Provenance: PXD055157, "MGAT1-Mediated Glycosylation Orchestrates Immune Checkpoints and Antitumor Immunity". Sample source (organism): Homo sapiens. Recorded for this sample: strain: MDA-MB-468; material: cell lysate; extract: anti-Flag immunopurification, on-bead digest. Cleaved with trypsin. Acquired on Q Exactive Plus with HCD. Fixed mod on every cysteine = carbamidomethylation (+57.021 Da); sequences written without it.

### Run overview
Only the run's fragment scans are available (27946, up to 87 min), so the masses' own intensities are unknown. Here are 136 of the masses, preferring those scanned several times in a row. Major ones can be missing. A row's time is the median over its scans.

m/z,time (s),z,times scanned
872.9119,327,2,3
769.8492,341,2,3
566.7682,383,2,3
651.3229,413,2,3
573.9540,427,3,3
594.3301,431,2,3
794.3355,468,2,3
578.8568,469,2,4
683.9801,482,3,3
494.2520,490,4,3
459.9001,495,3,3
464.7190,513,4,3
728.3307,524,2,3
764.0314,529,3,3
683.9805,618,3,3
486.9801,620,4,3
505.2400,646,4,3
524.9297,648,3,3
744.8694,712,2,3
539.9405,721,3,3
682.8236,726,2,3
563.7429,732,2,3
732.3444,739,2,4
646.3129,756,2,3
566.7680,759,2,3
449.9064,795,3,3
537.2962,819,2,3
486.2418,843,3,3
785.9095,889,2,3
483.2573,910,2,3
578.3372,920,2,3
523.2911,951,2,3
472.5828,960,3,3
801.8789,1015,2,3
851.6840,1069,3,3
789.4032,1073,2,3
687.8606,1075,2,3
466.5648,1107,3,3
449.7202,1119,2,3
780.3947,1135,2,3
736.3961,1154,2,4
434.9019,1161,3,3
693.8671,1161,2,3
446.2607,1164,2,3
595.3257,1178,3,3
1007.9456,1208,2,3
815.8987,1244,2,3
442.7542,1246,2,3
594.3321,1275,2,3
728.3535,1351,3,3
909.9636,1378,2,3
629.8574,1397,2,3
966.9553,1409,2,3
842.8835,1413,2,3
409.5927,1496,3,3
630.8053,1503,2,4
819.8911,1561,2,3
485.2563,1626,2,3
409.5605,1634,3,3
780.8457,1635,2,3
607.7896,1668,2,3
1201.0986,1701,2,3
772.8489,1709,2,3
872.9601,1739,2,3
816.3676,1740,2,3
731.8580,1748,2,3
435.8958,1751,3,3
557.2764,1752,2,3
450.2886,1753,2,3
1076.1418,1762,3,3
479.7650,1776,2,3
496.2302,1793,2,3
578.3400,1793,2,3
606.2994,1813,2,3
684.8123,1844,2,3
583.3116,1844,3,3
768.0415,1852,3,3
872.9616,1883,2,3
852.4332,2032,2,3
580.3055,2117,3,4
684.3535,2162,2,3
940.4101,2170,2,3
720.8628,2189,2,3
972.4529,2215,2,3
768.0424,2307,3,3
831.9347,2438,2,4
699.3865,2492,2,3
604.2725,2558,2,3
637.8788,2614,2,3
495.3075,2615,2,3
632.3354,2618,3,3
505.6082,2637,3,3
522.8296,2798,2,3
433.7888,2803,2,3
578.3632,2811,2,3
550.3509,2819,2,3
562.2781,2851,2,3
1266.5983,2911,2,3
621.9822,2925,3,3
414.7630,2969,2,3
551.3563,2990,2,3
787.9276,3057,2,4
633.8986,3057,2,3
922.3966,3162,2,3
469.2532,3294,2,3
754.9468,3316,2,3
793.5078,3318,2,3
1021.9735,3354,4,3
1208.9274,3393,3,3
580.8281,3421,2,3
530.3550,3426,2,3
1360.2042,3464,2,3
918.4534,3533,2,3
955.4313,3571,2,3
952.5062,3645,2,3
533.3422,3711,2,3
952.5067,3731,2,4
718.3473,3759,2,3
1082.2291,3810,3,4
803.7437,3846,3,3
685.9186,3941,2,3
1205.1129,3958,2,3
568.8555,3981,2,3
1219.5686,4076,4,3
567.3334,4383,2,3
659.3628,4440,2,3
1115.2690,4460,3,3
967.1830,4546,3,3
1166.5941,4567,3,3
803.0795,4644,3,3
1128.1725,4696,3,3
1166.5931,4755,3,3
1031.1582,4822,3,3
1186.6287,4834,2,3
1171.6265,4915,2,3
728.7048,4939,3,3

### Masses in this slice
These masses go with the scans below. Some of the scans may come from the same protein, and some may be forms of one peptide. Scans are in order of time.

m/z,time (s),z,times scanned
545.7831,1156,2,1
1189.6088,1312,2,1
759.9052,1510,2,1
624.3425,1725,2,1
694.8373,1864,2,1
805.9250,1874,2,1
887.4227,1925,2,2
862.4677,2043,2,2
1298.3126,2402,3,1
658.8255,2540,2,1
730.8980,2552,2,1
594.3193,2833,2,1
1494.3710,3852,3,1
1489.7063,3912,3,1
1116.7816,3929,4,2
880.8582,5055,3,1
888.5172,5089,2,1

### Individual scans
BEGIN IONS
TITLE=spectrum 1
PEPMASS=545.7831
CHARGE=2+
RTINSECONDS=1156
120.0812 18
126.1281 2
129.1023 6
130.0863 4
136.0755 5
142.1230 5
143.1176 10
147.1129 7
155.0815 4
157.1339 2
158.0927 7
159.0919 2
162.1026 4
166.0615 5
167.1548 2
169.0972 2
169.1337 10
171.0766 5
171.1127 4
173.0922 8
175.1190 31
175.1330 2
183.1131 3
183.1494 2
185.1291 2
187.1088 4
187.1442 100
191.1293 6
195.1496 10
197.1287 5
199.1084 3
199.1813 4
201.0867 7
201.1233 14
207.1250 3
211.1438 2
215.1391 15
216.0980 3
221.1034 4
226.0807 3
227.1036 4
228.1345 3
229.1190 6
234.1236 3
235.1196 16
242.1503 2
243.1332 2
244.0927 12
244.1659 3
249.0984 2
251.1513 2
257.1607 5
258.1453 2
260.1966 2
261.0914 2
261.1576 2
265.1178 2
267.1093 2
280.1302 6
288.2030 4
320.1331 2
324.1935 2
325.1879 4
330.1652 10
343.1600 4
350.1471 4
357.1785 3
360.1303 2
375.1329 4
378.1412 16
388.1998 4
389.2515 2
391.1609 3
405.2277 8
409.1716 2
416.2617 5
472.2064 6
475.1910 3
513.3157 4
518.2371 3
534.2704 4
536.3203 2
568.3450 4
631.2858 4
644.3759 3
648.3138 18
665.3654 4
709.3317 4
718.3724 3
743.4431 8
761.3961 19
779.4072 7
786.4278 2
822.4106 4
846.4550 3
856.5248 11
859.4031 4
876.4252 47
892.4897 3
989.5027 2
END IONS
Annotated peaks:
158.0927: y1-NH3
175.1190: y1
187.1442: a2
197.1287: b2-H2O
201.1233: internal-LD-CO
215.1391: b2
216.0980: internal-NE-CO
226.0807: internal-NE-H2O
228.1345: internal-IN
229.1190: internal-LD
244.0927: internal-NE
257.1607: y2-NH3
261.0914: internal-EM
330.1652: b3
343.1600: internal-DIN
357.1785: internal-INE
375.1329: internal-NEM
388.1998: y3-NH3
405.2277: y3
472.2064: internal-DINE
534.2704: y4
631.2858: y5-NH3
648.3138: y5
761.3961: y6
859.4031: y7-NH3
876.4252: y7
989.5027: y8
ID: TLDINEMVR [99%]
Source protein: Cytospin-A (SPECC1L, Q69YQ0)

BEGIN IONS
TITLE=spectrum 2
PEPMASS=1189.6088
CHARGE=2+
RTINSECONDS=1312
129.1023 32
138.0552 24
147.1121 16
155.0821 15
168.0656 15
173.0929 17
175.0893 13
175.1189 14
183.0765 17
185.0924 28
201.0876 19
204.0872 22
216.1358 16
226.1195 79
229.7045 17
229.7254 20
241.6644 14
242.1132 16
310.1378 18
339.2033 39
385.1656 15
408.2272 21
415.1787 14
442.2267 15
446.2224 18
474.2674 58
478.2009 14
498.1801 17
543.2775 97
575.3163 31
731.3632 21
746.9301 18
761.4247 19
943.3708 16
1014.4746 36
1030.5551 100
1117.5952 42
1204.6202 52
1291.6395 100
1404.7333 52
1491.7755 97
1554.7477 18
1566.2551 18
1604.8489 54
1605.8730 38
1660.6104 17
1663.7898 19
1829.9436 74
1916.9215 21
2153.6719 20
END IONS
Annotated peaks:
155.0821: internal-TA-H2O
173.0929: internal-TA
175.0893: a2
175.1189: y1
185.0924: internal-SP
226.1195: internal-PQ
339.2033: internal-PQL
474.2674: y4
575.3163: y5
761.4247: y7
1030.5551: y10
1117.5952: y11
1204.6202: y12
1291.6395: y13
1404.7333: y14
1491.7755: y15
1604.8489: y16
1829.9436: y18
ID: AMGTTSPQLSLSSSPTASVTPTTR [90%]
Source protein: Cytospin-A (SPECC1L, Q69YQ0)

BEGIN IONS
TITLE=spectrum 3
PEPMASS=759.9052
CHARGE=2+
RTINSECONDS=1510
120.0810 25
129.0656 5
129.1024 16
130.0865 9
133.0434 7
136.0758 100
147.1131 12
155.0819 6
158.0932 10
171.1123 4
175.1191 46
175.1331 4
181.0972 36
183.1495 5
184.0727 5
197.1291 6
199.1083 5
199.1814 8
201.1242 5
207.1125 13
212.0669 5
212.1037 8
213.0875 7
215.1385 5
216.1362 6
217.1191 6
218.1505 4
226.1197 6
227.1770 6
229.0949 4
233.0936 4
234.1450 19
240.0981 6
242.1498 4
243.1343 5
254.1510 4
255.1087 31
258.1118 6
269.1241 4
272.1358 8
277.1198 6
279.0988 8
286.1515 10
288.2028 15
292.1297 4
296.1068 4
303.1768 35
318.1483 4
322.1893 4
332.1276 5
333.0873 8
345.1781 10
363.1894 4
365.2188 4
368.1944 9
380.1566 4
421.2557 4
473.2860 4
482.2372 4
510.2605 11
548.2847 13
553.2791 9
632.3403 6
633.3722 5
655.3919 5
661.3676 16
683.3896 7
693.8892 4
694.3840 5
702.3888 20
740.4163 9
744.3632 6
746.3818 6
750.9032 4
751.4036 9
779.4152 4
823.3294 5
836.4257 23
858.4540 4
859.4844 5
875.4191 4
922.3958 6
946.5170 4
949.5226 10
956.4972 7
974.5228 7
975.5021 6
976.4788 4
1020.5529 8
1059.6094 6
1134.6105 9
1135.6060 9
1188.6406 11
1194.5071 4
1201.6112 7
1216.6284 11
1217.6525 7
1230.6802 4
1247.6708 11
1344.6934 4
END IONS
Annotated peaks:
120.0810: imm. F
158.0932: y1-NH3
175.1191: y1
242.1498: internal-ALG
255.1087: b2-NH3
272.1358: b2
286.1515: y2-NH3
292.1297: internal-GFS
303.1768: y2
368.1944: b3-NH3
482.2372: b4-NH3
553.2791: b5-NH3
632.3403: y5
655.3919: a6
683.3896: b6
693.8892: y12-NH3^2+
702.3888: y12^2+
740.4163: b7
750.9032: p-H2O^2+
751.4036: p-NH3^2+
779.4152: y6
836.4257: y7
946.5170: a9
949.5226: y8
956.4972: b9-H2O
974.5228: b9
1020.5529: y9
1134.6105: y10
1135.6060: y10 13C
1188.6406: a11
1216.6284: b11
1247.6708: y11
1344.6934: b12
ID: DRLNALGFSLEQR [99%]
Source protein: Cytospin-A (SPECC1L, Q69YQ0)
Apparently also in the isolation window: YCGDYDSFFESK [z=2] - y1 147.1131, y2 234.1450, y3 363.1894, y4 510.2605, y6 744.3632, y10 1194.5071

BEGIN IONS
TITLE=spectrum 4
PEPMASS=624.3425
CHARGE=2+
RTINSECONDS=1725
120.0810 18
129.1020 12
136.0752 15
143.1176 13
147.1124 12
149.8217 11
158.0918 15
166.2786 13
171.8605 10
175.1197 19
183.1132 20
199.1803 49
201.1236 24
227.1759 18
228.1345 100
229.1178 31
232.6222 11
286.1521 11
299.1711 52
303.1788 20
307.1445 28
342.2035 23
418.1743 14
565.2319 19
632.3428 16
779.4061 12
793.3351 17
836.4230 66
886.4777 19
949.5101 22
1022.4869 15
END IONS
Compared with scan 3, this peptide measures about 271.13 Da lighter. Recurring here: scan 3's y1, y2, y5, y6, y7 and y8.
Annotated peaks:
120.0810: imm. F
158.0918: y1-NH3
175.1197: y1
183.1132: internal-SL-H2O
201.1236: internal-SL
228.1345: b2
286.1521: y2-NH3
299.1711: b3
303.1788: y2
632.3428: y5
779.4061: y6
836.4230: y7
949.5101: y8
ID: LNALGFSLEQR [99%]
Source protein: Cytospin-A (SPECC1L, Q69YQ0)

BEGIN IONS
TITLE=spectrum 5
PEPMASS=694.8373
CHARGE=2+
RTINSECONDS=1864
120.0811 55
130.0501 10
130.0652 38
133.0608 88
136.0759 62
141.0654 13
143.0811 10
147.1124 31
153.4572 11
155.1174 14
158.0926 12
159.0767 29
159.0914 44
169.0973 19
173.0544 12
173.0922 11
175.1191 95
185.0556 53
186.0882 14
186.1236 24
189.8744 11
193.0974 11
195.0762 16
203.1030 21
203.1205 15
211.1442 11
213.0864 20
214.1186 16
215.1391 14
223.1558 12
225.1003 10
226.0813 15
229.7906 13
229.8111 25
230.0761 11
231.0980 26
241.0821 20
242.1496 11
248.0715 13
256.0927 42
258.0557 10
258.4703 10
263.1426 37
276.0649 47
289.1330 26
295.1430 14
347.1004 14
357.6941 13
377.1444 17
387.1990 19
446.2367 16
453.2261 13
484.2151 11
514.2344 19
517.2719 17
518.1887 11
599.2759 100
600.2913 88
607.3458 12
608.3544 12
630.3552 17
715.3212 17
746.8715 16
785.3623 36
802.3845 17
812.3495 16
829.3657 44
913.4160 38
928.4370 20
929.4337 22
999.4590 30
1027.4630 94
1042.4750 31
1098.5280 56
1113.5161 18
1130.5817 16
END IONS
Annotated peaks:
159.0914: imm. W
203.1030: a2
213.0864: b2-H2O
231.0980: b2
263.1426: y2
387.1990: b3
514.2344: b8^2+
599.2759: b5
785.3623: b6
913.4160: b7
999.4590: a8
1027.4630: b8
ID: TERPDWQNVML [99%]
Source protein: Cytospin-A (SPECC1L, Q69YQ0)

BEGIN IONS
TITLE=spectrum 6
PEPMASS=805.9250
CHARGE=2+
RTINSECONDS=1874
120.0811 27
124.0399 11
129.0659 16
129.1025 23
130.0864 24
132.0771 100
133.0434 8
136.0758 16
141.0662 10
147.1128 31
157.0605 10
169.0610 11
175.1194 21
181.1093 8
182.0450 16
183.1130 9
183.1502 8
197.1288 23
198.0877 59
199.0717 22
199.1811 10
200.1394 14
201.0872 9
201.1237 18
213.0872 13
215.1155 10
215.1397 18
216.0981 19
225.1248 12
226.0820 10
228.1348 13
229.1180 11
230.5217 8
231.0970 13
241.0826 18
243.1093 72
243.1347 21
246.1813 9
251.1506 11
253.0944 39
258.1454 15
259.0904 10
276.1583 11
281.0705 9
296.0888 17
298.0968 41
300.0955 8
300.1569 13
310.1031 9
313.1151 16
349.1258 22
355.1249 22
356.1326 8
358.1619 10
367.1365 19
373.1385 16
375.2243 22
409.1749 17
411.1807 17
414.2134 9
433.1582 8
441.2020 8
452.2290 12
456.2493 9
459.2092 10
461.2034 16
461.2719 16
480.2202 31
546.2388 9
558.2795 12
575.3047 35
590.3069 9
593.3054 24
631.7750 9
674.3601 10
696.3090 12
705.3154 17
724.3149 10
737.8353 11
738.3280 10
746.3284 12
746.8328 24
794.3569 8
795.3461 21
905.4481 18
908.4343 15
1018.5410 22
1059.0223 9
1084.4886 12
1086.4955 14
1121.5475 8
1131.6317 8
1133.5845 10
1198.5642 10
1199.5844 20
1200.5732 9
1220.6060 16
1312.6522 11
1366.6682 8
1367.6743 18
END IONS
Annotated peaks:
129.1025: y1-H2O
130.0864: y1-NH3
147.1128: y1
246.1813: y2
253.0944: b2
349.1258: b3-H2O
367.1365: b3
452.2290: a4
461.2719: y4
480.2202: b4
593.3054: b5
1018.5410: y9
1131.6317: y10
ID: HDNLIISDLENTVK [99%]
Source protein: Cytospin-A (SPECC1L, Q69YQ0)

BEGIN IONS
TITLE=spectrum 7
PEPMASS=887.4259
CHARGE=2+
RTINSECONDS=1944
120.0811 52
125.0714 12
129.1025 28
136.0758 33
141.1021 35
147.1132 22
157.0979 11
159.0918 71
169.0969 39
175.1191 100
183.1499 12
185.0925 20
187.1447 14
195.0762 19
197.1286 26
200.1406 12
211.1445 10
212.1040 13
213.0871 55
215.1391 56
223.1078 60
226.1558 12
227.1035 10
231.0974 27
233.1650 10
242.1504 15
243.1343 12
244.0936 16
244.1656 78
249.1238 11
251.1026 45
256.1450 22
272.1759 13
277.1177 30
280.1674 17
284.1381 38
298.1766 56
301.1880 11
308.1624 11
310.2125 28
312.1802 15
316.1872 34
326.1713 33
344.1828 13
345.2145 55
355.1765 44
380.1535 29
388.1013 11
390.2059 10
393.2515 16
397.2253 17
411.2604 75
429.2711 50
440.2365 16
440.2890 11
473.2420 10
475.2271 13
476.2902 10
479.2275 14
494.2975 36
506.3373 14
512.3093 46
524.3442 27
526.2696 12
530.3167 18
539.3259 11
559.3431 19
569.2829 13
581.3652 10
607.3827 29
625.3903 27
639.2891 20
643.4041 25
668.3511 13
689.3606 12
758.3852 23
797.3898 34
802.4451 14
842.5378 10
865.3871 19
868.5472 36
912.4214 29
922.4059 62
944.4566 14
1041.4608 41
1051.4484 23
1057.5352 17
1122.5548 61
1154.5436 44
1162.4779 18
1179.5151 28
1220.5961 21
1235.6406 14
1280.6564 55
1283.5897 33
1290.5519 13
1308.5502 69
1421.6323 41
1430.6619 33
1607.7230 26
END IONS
Annotated peaks:
120.0811: imm. F
175.1191: y1
213.0871: b2-H2O
231.0974: b2
312.1802: y2
316.1872: a3
326.1713: b3-H2O
344.1828: b3
390.2059: internal-IFE
440.2365: y3
473.2420: b4-H2O
569.2829: y4
668.3511: y5
797.3898: y6
912.4214: y7
1041.4608: y8
1154.5436: y9
1283.5897: y10
1430.6619: y11
ID: ETIFELEDEVEQHR [90%]
Source protein: Cytospin-A (SPECC1L, Q69YQ0)

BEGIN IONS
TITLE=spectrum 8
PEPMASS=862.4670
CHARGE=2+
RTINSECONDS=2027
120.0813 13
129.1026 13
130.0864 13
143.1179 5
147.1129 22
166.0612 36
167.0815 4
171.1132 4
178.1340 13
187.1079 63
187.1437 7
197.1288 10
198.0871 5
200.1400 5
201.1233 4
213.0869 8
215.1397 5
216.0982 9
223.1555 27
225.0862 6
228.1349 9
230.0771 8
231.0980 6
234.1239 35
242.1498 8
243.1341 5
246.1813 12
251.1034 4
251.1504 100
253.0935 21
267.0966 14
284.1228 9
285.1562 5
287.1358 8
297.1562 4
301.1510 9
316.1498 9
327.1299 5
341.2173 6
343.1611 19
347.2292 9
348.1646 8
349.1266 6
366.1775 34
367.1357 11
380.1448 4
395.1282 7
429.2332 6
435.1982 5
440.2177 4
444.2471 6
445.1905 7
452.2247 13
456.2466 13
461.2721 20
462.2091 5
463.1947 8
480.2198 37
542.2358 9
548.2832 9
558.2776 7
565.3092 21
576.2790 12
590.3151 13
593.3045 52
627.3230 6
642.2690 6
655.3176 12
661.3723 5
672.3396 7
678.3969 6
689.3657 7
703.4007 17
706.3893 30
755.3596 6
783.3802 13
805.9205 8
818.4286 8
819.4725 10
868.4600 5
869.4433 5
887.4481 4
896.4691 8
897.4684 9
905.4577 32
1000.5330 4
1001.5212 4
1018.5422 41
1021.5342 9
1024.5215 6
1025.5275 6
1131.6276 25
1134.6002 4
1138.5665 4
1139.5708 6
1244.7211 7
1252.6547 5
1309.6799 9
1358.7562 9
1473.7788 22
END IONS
Relative to scan 6, the neutral mass is about 113.08 Da heavier. Shared peaks include that scan's y1, y2, y4, y9 and y10. Moved by the same mass: scan 6's b2 to 366.1775 (b3 here), b3 to 480.2198 (b4 here), b4 to 593.3045 (b5 here), b5 to 706.3893 (b6 here).
Annotated peaks:
129.1026: y1-H2O
130.0864: y1-NH3
147.1129: y1
198.0871: internal-NT-H2O
200.1400: internal-NL-CO
201.1233: internal-IS
215.1397: internal-LE-CO
216.0982: internal-NT
223.1555: a2
228.1349: internal-NL
230.0771: internal-DN
243.1341: internal-LE
246.1813: y2
251.1504: b2
253.0935: internal-HD
316.1498: internal-ISD
341.2173: internal-NLI
343.1611: internal-DNL
347.2292: y3
348.1646: b3-H2O
366.1775: b3
367.1357: internal-HDN
429.2332: internal-IISD
444.2471: y4-NH3
445.1905: internal-SDLE
452.2247: a4
456.2466: internal-DNLI
461.2721: y4
462.2091: b4-H2O
463.1947: b4-NH3
480.2198: b4
565.3092: a5
576.2790: b5-NH3
590.3151: y5
593.3045: b5
678.3969: a6
703.4007: y6
706.3893: b6
805.9205: y14^2+
818.4286: y7
819.4725: b7
887.4481: y8-H2O
905.4577: y8
1000.5330: y9-H2O
1001.5212: y9-NH3
1018.5422: y9
1021.5342: b9
1131.6276: y10
1244.7211: y11
1358.7562: y12
1473.7788: y13
ID: LHDNLIISDLENTVK [99%]
Source protein: Cytospin-A (SPECC1L, Q69YQ0)

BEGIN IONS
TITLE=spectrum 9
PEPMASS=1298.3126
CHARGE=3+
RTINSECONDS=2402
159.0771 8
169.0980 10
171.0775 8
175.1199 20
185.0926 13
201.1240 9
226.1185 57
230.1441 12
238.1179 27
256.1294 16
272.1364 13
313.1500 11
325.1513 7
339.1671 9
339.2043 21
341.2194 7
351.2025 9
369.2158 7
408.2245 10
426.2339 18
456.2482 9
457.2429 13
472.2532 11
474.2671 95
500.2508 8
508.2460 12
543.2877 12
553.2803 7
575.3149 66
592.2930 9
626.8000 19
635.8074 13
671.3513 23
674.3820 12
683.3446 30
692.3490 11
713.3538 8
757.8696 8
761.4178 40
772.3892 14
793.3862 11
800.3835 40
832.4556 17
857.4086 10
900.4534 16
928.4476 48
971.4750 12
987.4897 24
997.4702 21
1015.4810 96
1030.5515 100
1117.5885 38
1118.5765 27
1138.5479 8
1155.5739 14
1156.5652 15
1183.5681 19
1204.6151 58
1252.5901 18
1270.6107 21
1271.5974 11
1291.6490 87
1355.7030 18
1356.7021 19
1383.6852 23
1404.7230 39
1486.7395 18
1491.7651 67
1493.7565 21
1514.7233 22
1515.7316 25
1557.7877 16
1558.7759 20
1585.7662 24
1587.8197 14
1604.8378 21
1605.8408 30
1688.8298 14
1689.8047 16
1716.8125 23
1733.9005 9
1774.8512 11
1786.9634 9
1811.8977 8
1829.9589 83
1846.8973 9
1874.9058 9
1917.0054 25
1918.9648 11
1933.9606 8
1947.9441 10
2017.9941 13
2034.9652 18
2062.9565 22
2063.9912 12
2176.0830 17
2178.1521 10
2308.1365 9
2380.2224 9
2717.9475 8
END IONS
Annotated peaks:
159.0771: internal-SA
169.0980: internal-PA
175.1199: y1
185.0926: internal-SP
201.1240: internal-IS
226.1185: internal-PQ
238.1179: internal-ASP-H2O
256.1294: internal-ASP
272.1364: b2
313.1500: internal-SPQ
339.2043: internal-PQL
369.2158: internal-PASL
408.2245: y8-NH3^2+
426.2339: internal-SPQL
456.2482: y4-H2O
457.2429: y4-NH3
472.2532: b4
474.2671: y4
500.2508: internal-PASLM
508.2460: b10^2+
543.2877: b5
575.3149: y5
592.2930: b12^2+
626.8000: b13-H2O^2+
635.8074: b13^2+
671.3513: b6
674.3820: y6
683.3446: b14-H2O^2+
692.3490: b14^2+
757.8696: b15^2+
761.4178: y7
793.3862: b16^2+
800.3835: b7
832.4556: y8
857.4086: b8
900.4534: a9
928.4476: b9
987.4897: a10
997.4702: b10-H2O
1015.4810: b10
1030.5515: y10
1117.5885: y11
1155.5739: a12
1183.5681: b12
1204.6151: y12
1252.5901: b13-H2O
1270.6107: b13
1291.6490: y13
1383.6852: b14
1404.7230: y14
1486.7395: a15
1491.7651: y15
1514.7233: b15
1515.7316: b15 13C
1585.7662: b16
1587.8197: y16-NH3
1604.8378: y16
1605.8408: y16 13C
1716.8125: b17
1829.9589: y18
1874.9058: b19
1917.0054: y19
2034.9652: a21
2062.9565: b21
2176.0830: y22
ID: RDISAQEGASPASLMAMGTTSPQLSLSSSPTASVTPTTR selected as M+1 [98%]
Source protein: Cytospin-A (SPECC1L, Q69YQ0)

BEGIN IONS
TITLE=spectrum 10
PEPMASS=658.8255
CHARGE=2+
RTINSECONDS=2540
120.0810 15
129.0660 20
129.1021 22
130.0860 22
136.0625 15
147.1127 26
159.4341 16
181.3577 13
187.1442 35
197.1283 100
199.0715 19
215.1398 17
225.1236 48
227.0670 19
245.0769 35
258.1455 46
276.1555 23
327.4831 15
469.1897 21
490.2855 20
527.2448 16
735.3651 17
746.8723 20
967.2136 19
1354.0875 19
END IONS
Annotated peaks:
129.1021: y1-H2O
130.0860: y1-NH3
147.1127: y1
187.1442: internal-TL-CO
197.1283: a2
215.1398: internal-TL
225.1236: b2
227.0670: internal-ED-H2O
245.0769: internal-ED
258.1455: y2-H2O
276.1555: y2
469.1897: b4
490.2855: y4
735.3651: y6
ID: [Gln->pyro-Glu]-QIEDLNMTLEK [99%]
Source protein: Cytospin-A (SPECC1L, Q69YQ0)

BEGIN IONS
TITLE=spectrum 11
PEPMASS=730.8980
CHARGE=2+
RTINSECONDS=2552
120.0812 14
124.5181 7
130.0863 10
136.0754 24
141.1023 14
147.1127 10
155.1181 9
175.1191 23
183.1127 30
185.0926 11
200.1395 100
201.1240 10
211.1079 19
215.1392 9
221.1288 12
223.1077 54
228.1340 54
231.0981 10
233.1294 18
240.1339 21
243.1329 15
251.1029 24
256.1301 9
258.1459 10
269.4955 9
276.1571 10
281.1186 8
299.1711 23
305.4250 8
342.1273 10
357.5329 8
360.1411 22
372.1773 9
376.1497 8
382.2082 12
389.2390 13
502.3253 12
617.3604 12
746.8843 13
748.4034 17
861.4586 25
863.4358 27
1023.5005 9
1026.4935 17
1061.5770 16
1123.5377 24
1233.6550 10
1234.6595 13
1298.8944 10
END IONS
Annotated peaks:
130.0863: y1-NH3
147.1127: y1
200.1395: a2
211.1079: b2-NH3
228.1340: b2
258.1459: y2-H2O
276.1571: y2
299.1711: b3
342.1273: internal-TEE-H2O
360.1411: internal-TEE
372.1773: internal-EEI
382.2082: b4-H2O
389.2390: y3
502.3253: y4
861.4586: y7
1061.5770: y9
1233.6550: y11
1234.6595: y11 13C
ID: NLATTVTEEILEK [99%]
Source protein: Heterogeneous nuclear ribonucleoprotein R (HNRNPR, O43390)
Apparently also in the isolation window: SYSPYDMLESIR [z=2] - y1 175.1191, b2 251.1029, y5 617.3604, y6 748.4034, y8 1026.4935, y9 1123.5377

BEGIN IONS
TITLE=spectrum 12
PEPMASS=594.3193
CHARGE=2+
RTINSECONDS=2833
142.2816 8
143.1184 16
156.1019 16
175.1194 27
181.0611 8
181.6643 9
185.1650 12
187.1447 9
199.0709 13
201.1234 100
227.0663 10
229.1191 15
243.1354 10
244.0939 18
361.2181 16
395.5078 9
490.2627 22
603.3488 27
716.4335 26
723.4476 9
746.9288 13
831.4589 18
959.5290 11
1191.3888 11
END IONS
Annotated peaks:
175.1194: y1
201.1234: a2
229.1191: b2
243.1354: internal-LE
244.0939: internal-QD
361.2181: y3
490.2627: y4
603.3488: y5
716.4335: y6
831.4589: y7
ID: DIQDLLESVR [99%]
Source protein: Cytospin-A (SPECC1L, Q69YQ0)

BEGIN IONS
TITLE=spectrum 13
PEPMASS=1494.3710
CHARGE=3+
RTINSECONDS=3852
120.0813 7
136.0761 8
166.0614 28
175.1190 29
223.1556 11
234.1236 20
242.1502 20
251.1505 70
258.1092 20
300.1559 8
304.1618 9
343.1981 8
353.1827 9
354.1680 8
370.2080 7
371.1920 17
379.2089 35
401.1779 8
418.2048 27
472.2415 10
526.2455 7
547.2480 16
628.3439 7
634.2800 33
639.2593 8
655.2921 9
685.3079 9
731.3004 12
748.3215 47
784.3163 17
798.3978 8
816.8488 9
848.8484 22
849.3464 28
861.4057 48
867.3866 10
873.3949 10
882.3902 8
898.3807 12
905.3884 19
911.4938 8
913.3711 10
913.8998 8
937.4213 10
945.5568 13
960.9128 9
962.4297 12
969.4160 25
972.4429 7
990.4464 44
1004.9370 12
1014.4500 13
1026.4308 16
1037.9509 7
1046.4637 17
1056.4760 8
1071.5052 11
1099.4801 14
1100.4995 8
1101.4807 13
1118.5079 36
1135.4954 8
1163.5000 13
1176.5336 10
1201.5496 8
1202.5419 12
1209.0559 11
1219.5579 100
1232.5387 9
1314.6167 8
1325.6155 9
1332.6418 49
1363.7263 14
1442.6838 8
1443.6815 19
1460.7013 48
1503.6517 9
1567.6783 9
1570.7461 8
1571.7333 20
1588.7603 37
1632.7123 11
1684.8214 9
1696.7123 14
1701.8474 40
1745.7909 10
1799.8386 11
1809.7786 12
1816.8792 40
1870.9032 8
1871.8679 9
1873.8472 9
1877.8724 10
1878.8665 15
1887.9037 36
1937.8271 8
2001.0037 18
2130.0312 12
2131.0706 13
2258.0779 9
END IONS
Annotated peaks:
175.1190: y1
223.1556: a2
242.1502: internal-LQ
251.1505: b2
258.1092: internal-QE
300.1559: internal-LAD
304.1618: y2
343.1981: internal-TLQ
353.1827: internal-ELQ-H2O
370.2080: internal-LQQ
371.1920: internal-ELQ
379.2089: b3
401.1779: y3-NH3
418.2048: y3
472.2415: internal-TLQE
526.2455: b4
547.2480: y4
634.2800: y5
655.2921: b5
731.3004: y6-NH3
748.3215: y6
848.8484: b14^2+
849.3464: b14^2+ 13C
861.4057: y7
898.3807: b7
905.3884: b15^2+
960.9128: b16-NH3^2+
962.4297: b8-CH4SO
969.4160: b16^2+
972.4429: y8-H2O
990.4464: y8
1004.9370: b17^2+
1026.4308: b8
1046.4637: b18-H2O^2+
1100.4995: y9-H2O
1101.4807: y9-NH3
1118.5079: y9
1135.4954: a9
1163.5000: b9
1201.5496: y10-H2O
1202.5419: y10-NH3
1219.5579: y10
1314.6167: y11-H2O
1332.6418: y11
1442.6838: y12-H2O
1443.6815: y12-NH3
1460.7013: y12
1503.6517: b13-CH4SO
1570.7461: y13-H2O
1571.7333: y13-NH3
1588.7603: y13
1684.8214: y14-NH3
1701.8474: y14
1799.8386: y15-NH3
1809.7786: b15
1816.8792: y15
1887.9037: y16
1937.8271: b16
2001.0037: y17
2130.0312: y18
2258.0779: y19
ID: IHQM[Oxidation]EENQHSTSEELQATLQELADLQQITQELNSENER selected as M+1 [95%]
Source protein: Cytospin-A (SPECC1L, Q69YQ0)

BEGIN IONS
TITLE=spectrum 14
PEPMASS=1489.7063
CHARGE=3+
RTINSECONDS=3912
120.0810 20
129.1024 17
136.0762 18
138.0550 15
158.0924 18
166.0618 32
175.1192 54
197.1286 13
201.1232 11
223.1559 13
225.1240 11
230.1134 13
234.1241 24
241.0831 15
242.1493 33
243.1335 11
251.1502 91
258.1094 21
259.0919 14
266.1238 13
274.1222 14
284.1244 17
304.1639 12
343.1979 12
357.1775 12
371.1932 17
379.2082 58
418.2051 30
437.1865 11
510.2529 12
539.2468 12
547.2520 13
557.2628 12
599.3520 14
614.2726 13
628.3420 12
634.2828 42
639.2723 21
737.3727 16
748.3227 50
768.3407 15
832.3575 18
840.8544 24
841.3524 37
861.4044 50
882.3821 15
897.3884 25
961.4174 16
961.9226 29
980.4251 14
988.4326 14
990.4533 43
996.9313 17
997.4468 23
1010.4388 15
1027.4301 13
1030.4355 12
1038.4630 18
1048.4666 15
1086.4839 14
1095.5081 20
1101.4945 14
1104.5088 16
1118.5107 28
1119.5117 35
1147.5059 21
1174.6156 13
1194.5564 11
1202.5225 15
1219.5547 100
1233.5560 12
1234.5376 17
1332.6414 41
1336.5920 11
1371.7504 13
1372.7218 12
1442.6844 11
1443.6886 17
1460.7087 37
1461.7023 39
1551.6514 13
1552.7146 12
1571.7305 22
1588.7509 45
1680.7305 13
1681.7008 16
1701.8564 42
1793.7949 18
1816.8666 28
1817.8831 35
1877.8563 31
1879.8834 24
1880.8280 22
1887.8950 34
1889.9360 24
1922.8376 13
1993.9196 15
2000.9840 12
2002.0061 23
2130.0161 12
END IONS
Annotated peaks:
158.0924: y1-NH3
175.1192: y1
223.1559: a2
225.1240: internal-EL-H2O
230.1134: internal-TQ
241.0831: internal-EE-H2O
242.1493: internal-LQ
243.1335: internal-EL
251.1502: b2
258.1094: internal-QE
259.0919: internal-EE
266.1238: internal-HQ
274.1222: y4^2+
304.1639: y2
343.1979: internal-TLQ
357.1775: internal-DLQ
371.1932: internal-ELQ
379.2082: b3
418.2051: y3
510.2529: b4
547.2520: y4
634.2828: y5
748.3227: y6
768.3407: b6
840.8544: b14^2+
841.3524: b14^2+ 13C
861.4044: y7
882.3821: b7
897.3884: b15^2+
961.4174: b16^2+
961.9226: b16^2+ 13C
988.4326: b17-NH3^2+
990.4533: y8
996.9313: b17^2+
1010.4388: b8
1038.4630: b18-H2O^2+
1095.5081: b19-NH3^2+
1101.4945: y9-NH3
1118.5107: y9
1119.5117: y9 13C
1147.5059: b9
1202.5225: y10-NH3
1219.5547: y10
1234.5376: b10
1332.6414: y11
1442.6844: y12-H2O
1443.6886: y12-NH3
1460.7087: y12
1461.7023: y12 13C
1551.6514: b13
1571.7305: y13-NH3
1588.7509: y13
1701.8564: y14
1793.7949: b15
1816.8666: y15
1817.8831: y15 13C
1887.8950: y16
2000.9840: y17
2130.0161: y18
ID: IHQMEENQHSTSEELQATLQELADLQQITQELNSENER selected as M+3 [85%] or IHQMEENQHSTSEELQ[Deamidated]ATLQELADLQQITQELNSENER selected as M+2 [10%]
Source protein: Cytospin-A (SPECC1L, Q69YQ0)

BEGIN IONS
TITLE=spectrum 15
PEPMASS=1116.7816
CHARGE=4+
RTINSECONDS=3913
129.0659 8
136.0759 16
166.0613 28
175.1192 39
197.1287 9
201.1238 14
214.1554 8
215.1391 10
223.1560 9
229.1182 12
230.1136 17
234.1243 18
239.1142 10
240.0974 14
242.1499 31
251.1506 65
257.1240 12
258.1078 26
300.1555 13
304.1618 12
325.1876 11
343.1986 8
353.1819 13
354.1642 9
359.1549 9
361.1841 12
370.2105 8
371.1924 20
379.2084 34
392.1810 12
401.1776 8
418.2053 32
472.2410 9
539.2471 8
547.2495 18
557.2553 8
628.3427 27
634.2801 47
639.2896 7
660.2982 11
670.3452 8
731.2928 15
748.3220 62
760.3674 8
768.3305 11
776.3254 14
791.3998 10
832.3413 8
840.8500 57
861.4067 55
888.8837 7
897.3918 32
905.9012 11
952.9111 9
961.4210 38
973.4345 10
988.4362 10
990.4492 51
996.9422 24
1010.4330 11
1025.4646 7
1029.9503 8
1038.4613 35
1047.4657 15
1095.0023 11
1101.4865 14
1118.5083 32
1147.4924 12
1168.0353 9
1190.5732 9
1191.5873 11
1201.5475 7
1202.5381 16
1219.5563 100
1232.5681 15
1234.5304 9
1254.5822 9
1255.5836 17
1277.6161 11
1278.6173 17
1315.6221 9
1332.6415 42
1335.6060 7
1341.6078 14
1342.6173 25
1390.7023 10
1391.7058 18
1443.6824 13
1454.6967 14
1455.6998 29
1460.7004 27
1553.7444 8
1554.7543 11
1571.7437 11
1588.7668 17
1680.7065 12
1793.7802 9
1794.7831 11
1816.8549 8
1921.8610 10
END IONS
Annotated peaks:
175.1192: y1
197.1287: internal-TL-H2O
214.1554: internal-LQ-CO
215.1391: internal-TL
223.1560: a2
230.1136: internal-TQ
240.0974: internal-QE-H2O
242.1499: internal-LQ
251.1506: b2
257.1240: internal-QQ
258.1078: internal-QE
300.1555: internal-LAD
304.1618: y2
325.1876: internal-TLQ-H2O
343.1986: internal-TLQ
353.1819: internal-ELQ-H2O
359.1549: internal-TQE
370.2105: internal-LQQ
371.1924: internal-ELQ
379.2084: b3
401.1776: y3-NH3
418.2053: y3
472.2410: internal-TLQE
547.2495: y4
634.2801: y5
639.2896: b5
731.2928: y6-NH3
748.3220: y6
768.3305: b6
776.3254: b13^2+
832.3413: b14-NH3^2+
840.8500: b14^2+
861.4067: y7
888.8837: b15-NH3^2+
897.3918: b15^2+
952.9111: b16-NH3^2+
961.4210: b16^2+
988.4362: b17-NH3^2+
990.4492: y8
996.9422: b17^2+
1010.4330: b8
1038.4613: b18-H2O^2+
1047.4657: b18^2+
1095.0023: b19-H2O^2+
1101.4865: y9-NH3
1118.5083: y9
1147.4924: b9
1168.0353: b20^2+
1201.5475: y10-H2O
1202.5381: y10-NH3
1219.5563: y10
1232.5681: b21^2+
1234.5304: b10
1277.6161: b33^3+
1315.6221: y11-NH3
1332.6415: y11
1443.6824: y12-NH3
1460.7004: y12
1571.7437: y13-NH3
1588.7668: y13
1680.7065: b14
1793.7802: b15
1794.7831: b15 13C
1816.8549: y15
ID: IHQMEENQHSTSEELQATLQELADLQQITQELNSENER [99%]
Source protein: Cytospin-A (SPECC1L, Q69YQ0)
Apparently also in the isolation window: DLYANTVLSGGTTM[Oxidation]YPGIADR [z=2] - b2 229.1182, y3 361.1841, b3 392.1810, y6 628.3427, y7 791.3998, y12 1254.5822, y13 1341.6078, y14 1454.6967

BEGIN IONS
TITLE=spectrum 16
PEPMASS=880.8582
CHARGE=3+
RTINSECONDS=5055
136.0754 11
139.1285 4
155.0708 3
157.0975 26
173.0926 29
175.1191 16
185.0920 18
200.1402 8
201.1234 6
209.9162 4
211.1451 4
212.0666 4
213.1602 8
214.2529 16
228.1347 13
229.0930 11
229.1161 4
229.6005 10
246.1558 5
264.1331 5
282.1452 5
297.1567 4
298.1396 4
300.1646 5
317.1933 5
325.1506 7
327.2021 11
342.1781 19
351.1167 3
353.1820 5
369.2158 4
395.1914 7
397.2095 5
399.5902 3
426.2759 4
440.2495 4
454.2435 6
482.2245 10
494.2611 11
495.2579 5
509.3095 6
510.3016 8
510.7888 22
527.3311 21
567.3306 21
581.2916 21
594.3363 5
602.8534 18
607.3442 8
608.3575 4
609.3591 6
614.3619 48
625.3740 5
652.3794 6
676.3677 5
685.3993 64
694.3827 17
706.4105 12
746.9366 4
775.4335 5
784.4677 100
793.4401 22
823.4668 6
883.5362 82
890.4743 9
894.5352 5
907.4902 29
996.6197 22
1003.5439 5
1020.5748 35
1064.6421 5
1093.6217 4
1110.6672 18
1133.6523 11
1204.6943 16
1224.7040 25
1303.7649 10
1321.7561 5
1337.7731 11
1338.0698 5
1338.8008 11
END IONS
Annotated peaks:
157.0975: a2
175.1191: y1
185.0920: b2
200.1402: internal-NI-CO
201.1234: internal-EV-CO
211.1451: internal-PI
213.1602: internal-VL
228.1347: internal-NI
229.0930: internal-NN
229.1161: internal-EV
246.1558: y2
264.1331: b3-H2O
282.1452: b3
298.1396: internal-PAE
300.1646: y3-NH3
317.1933: y3
327.2021: internal-LVN
342.1781: internal-LNN
353.1820: b4
369.2158: internal-ASPI
395.1914: internal-PPAE
397.2095: internal-PAEV
482.2245: b5
494.2611: internal-PPAEV
510.3016: y5-NH3
527.3311: y5
581.2916: b6
607.3442: internal-PPAEVL
609.3591: internal-PAEVLV
614.3619: y6
676.3677: b7-H2O
685.3993: y7
694.3827: b7
775.4335: b8-H2O
784.4677: y8
793.4401: b8
883.5362: y9
907.4902: b9
996.6197: y10
1003.5439: b10-NH3
1020.5748: b10
1110.6672: y11
1133.6523: b11
1204.6943: b12
1224.7040: y12
1303.7649: b13
ID: SPPAEVLVNIIAVLNNLVVASPIAAR [98%]
Source protein: Plakophilin-3 (PKP3, Q9Y446)

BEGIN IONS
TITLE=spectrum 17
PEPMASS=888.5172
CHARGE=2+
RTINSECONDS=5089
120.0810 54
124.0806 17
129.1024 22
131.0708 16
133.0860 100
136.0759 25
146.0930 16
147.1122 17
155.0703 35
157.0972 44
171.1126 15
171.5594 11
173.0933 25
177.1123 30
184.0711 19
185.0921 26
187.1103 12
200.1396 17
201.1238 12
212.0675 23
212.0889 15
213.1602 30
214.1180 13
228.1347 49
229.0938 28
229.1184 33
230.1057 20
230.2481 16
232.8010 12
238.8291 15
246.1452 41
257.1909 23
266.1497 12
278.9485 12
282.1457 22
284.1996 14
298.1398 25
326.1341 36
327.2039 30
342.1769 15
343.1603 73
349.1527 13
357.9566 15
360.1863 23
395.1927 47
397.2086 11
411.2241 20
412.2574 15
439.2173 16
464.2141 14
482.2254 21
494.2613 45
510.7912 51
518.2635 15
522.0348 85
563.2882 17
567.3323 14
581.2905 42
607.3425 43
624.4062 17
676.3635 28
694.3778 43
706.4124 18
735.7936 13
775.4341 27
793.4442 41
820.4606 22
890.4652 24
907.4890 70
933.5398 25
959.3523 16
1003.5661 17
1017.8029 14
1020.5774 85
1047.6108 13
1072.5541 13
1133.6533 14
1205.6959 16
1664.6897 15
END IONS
Relative to scan 16, the neutral mass is about 864.53 Da lighter. The peaks in common include that scan's b3, b5, b6, b7, b8, b9, b10 and b11.
Annotated peaks:
157.0972: a2
185.0921: b2
228.1347: y2-H2O
229.1184: y2-NH3
246.1452: y2
266.1497: internal-PPA
282.1457: b3
284.1996: internal-IAV
298.1398: internal-PAE
327.2039: internal-LVN
342.1769: y3-H2O
343.1603: y3-NH3
360.1863: y3
395.1927: internal-PPAE
397.2086: internal-PAEV
412.2574: internal-NIIA
464.2141: b5-H2O
482.2254: b5
494.2613: internal-PPAEV
563.2882: b6-H2O
581.2905: b6
607.3425: internal-PPAEVL
676.3635: b7-H2O
694.3778: b7
775.4341: b8-H2O
793.4442: b8
890.4652: b9-NH3
907.4890: b9
1020.5774: b10
1133.6533: b11
ID: SPPAEVLVNIIAVLNNL [99%]
Source protein: Plakophilin-3 (PKP3, Q9Y446)

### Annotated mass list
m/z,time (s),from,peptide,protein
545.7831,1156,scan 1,TLDINEMVR,SPECC1L
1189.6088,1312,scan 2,AMGTTSPQLSLSSSPTASVTPTTR,SPECC1L
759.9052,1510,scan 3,DRLNALGFSLEQR,SPECC1L
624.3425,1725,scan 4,LNALGFSLEQR,SPECC1L
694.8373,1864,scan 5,TERPDWQNVML,SPECC1L
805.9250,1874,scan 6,HDNLIISDLENTVK,SPECC1L
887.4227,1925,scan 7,ETIFELEDEVEQHR,SPECC1L
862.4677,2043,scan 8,LHDNLIISDLENTVK,SPECC1L
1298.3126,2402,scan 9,RDISAQEGASPASLMAMGTTSPQLSLSSSPTASVTPTTR selected as M+1,SPECC1L
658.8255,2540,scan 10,[Gln->pyro-Glu]-QIEDLNMTLEK,SPECC1L
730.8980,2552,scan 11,NLATTVTEEILEK,HNRNPR
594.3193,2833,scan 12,DIQDLLESVR,SPECC1L
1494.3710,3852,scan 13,IHQM[Oxidation]EENQHSTSEELQATLQELADLQQITQELNSENER selected as M+1,SPECC1L
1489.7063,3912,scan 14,IHQMEENQHSTSEELQATLQELADLQQITQELNSENER selected as M+3,SPECC1L
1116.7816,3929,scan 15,IHQMEENQHSTSEELQATLQELADLQQITQELNSENER,SPECC1L
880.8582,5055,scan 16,SPPAEVLVNIIAVLNNLVVASPIAAR,PKP3
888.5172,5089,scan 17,SPPAEVLVNIIAVLNNL,PKP3

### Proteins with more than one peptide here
- Scans 1, 2, 3, 4, 5, 6, 7, 8, 9, 10, 12, 13, 14 and 15: 12 peptides of Cytospin-A (SPECC1L, Q69YQ0). These scans cover residues 269-281, 400-437, 604-613, 661-671, 688-701, 705-719, 953-991 and 1087-1106 of its 1117 residues.
- Scans 16 and 17: 2 peptides of Plakophilin-3 (PKP3, Q9Y446). These scans cover residues 712-737 of its 797 residues.